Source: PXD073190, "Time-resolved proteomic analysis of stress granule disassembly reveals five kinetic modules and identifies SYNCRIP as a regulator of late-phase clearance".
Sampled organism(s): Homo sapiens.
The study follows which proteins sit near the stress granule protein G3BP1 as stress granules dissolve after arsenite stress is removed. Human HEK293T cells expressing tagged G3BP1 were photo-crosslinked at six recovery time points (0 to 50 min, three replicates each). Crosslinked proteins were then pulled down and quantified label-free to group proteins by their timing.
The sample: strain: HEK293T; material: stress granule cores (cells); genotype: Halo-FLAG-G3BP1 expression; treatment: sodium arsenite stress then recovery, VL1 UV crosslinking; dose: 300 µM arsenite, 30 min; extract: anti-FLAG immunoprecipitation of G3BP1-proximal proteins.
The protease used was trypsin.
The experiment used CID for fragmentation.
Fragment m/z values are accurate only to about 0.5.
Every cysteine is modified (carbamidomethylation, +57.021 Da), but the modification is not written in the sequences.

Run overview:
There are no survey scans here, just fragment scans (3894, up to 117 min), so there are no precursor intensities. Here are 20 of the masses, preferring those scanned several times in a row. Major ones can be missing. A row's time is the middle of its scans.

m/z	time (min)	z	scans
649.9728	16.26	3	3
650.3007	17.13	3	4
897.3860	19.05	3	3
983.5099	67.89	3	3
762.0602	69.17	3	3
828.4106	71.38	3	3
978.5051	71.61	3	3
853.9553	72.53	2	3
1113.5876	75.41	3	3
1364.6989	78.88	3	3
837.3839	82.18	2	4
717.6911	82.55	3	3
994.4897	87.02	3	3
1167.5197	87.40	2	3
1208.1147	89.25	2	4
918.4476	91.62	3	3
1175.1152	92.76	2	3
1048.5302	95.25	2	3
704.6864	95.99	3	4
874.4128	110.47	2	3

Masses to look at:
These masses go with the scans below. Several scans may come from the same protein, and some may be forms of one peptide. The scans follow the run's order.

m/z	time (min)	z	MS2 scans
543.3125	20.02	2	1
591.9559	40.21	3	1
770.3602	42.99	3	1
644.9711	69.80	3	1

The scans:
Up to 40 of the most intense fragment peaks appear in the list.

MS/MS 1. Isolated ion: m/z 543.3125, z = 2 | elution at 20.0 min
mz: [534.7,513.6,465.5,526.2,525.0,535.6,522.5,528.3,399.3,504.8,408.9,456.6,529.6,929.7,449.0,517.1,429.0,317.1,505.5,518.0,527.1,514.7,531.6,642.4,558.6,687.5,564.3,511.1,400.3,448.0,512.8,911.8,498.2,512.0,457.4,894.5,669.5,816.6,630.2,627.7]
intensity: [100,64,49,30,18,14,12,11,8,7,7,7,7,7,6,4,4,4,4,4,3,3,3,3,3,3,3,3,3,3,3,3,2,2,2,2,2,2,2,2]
Putative peptide: RLEENRLR (prob. 99%)
Assigned peaks:
m/z 534.7: prec-18(2+)
m/z 465.5: y7(2+)
m/z 528.3: b4
m/z 399.3: b3
m/z 929.7: y7
m/z 642.4: b5
m/z 687.5: y5
m/z 400.3: b3 13C
m/z 894.5: b7-17
m/z 669.5: y5-18
m/z 816.6: y6

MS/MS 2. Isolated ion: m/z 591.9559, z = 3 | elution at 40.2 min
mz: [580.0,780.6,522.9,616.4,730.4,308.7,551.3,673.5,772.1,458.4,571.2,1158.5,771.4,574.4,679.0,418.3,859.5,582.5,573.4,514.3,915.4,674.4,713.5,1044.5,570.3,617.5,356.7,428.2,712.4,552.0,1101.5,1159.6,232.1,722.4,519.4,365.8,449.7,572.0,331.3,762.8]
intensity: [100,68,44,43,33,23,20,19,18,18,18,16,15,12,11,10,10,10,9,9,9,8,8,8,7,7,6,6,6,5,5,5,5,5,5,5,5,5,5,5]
Putative peptide: DVGRPNFEEGGPTSVGR (prob. 99%)
Assigned peaks:
m/z 580.0: b11(2+)
m/z 780.6: y15(2+)
m/z 522.9: b9(2+)
m/z 616.4: y6
m/z 730.4: y8
m/z 308.7: y6(2+)
m/z 551.3: b10(2+)
m/z 673.5: y7
m/z 772.1: b15(2+)
m/z 458.4: b8(2+)
m/z 571.2: b11-18(2+) or b11-17(2+)
m/z 1158.5: b11
m/z 771.4: y15-18(2+)
m/z 679.0: b13(2+)
m/z 418.3: y4
m/z 859.5: y9
m/z 915.4: b8
m/z 674.4: y7 13C
m/z 1044.5: b9
m/z 617.5: y6 13C
m/z 356.7: y8-18(2+)
m/z 428.2: b4
m/z 712.4: y8-18
m/z 1101.5: b10
m/z 1159.6: b11 13C
m/z 232.1: y2
m/z 722.4: b14(2+)
m/z 519.4: y5
m/z 365.8: y8(2+)
m/z 331.3: y3
m/z 762.8: b15-18(2+)

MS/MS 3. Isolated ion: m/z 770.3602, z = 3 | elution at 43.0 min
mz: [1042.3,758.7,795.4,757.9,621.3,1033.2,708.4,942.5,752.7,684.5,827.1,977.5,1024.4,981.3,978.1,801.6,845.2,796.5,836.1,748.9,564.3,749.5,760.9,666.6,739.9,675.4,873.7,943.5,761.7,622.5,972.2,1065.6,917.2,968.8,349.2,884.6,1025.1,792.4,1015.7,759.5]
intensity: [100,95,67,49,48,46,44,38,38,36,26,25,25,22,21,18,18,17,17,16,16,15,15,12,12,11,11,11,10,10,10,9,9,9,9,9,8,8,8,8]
Putative peptide: LLEGEDAHLSSSQFSSGSQSSR (prob. 99%)
Assigned peaks:
m/z 1042.3: y20(2+)
m/z 795.4: y8
m/z 757.9: b14(2+)
m/z 621.3: y6
m/z 708.4: y7
m/z 942.5: y9
m/z 684.5: b13(2+)
m/z 827.1: y16(2+)
m/z 977.5: y19(2+)
m/z 1024.4: b20(2+)
m/z 981.3: b19(2+)
m/z 801.6: b15(2+)
m/z 845.2: b16(2+)
m/z 796.5: y8 13C
m/z 836.1: b16-18(2+)
m/z 748.9: b14-18(2+)
m/z 564.3: y5
m/z 666.6: y13(2+)
m/z 675.4: b13-18(2+)
m/z 873.7: b17(2+)
m/z 943.5: y9 13C
m/z 972.2: b19-18(2+)
m/z 1065.6: b10
m/z 917.2: b18(2+)
m/z 349.2: y3
m/z 884.6: y17(2+)
m/z 792.4: b15-18(2+)
m/z 1015.7: b20-18(2+)

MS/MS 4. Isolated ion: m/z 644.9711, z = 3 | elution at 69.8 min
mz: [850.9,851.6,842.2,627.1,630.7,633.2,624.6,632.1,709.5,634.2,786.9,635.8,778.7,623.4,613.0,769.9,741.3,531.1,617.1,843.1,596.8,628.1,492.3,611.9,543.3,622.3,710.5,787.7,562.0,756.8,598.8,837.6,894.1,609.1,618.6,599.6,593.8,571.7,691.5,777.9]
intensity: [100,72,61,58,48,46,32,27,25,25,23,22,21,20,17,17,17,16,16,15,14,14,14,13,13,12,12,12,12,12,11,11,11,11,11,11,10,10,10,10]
Putative peptide: TMQNLEIELQSQLSM(ox)K with an aluminium ion in place of three protons (+23.958 Da) (unlocalised) (prob. 40%) / none of these (prob. 60%)
Assigned peaks:
m/z 850.9: y14(2+)
m/z 709.5: y6
m/z 786.9: y13(2+)
m/z 613.0: b10(2+)
m/z 741.3: b6
m/z 596.8: y10(2+)
m/z 492.3: b8(2+)
m/z 622.3: y5
m/z 710.5: y6 13C
m/z 837.6: y7
m/z 894.1: b15(2+)

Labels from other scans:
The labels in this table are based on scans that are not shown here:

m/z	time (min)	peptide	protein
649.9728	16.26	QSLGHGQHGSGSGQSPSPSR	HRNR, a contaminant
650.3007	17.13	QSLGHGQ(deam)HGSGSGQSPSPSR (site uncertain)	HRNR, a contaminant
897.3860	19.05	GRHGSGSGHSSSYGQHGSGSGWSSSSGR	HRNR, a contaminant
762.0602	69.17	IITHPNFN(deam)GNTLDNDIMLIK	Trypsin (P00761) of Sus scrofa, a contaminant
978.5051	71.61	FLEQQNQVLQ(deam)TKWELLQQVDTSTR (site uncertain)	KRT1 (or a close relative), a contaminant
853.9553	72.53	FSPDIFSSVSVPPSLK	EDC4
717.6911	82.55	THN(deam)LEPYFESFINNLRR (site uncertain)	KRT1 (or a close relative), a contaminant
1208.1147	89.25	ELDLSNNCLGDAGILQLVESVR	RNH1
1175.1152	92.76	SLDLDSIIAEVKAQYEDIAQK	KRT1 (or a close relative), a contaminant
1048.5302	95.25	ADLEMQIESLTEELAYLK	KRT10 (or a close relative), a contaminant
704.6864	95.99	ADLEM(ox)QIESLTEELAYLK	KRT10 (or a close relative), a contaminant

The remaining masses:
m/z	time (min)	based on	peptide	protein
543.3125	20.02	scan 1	RLEENRLR	GIGYF2
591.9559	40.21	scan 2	DVGRPNFEEGGPTSVGR	GIGYF2
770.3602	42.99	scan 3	LLEGEDAHLSSSQFSSGSQSSR	KRT14 (or a close relative), a contaminant
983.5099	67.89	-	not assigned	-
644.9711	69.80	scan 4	TMQNLEIELQSQLSM(ox)K with an aluminium ion in place of three protons (+23.958 Da); the site is not settled (only a guess)	KRT14 (or a close relative), a contaminant, if the peptide is right
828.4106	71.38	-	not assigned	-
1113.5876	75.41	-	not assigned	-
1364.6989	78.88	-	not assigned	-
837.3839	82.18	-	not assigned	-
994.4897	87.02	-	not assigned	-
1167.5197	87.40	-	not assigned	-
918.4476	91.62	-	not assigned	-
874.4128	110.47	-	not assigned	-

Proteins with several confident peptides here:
- Scans 1 and 2: 2 peptides of GRB10-interacting GYF protein 2 (GIGYF2, Q6Y7W6). These scans cover residues 176-192 and 860-867 of its 1299 residues.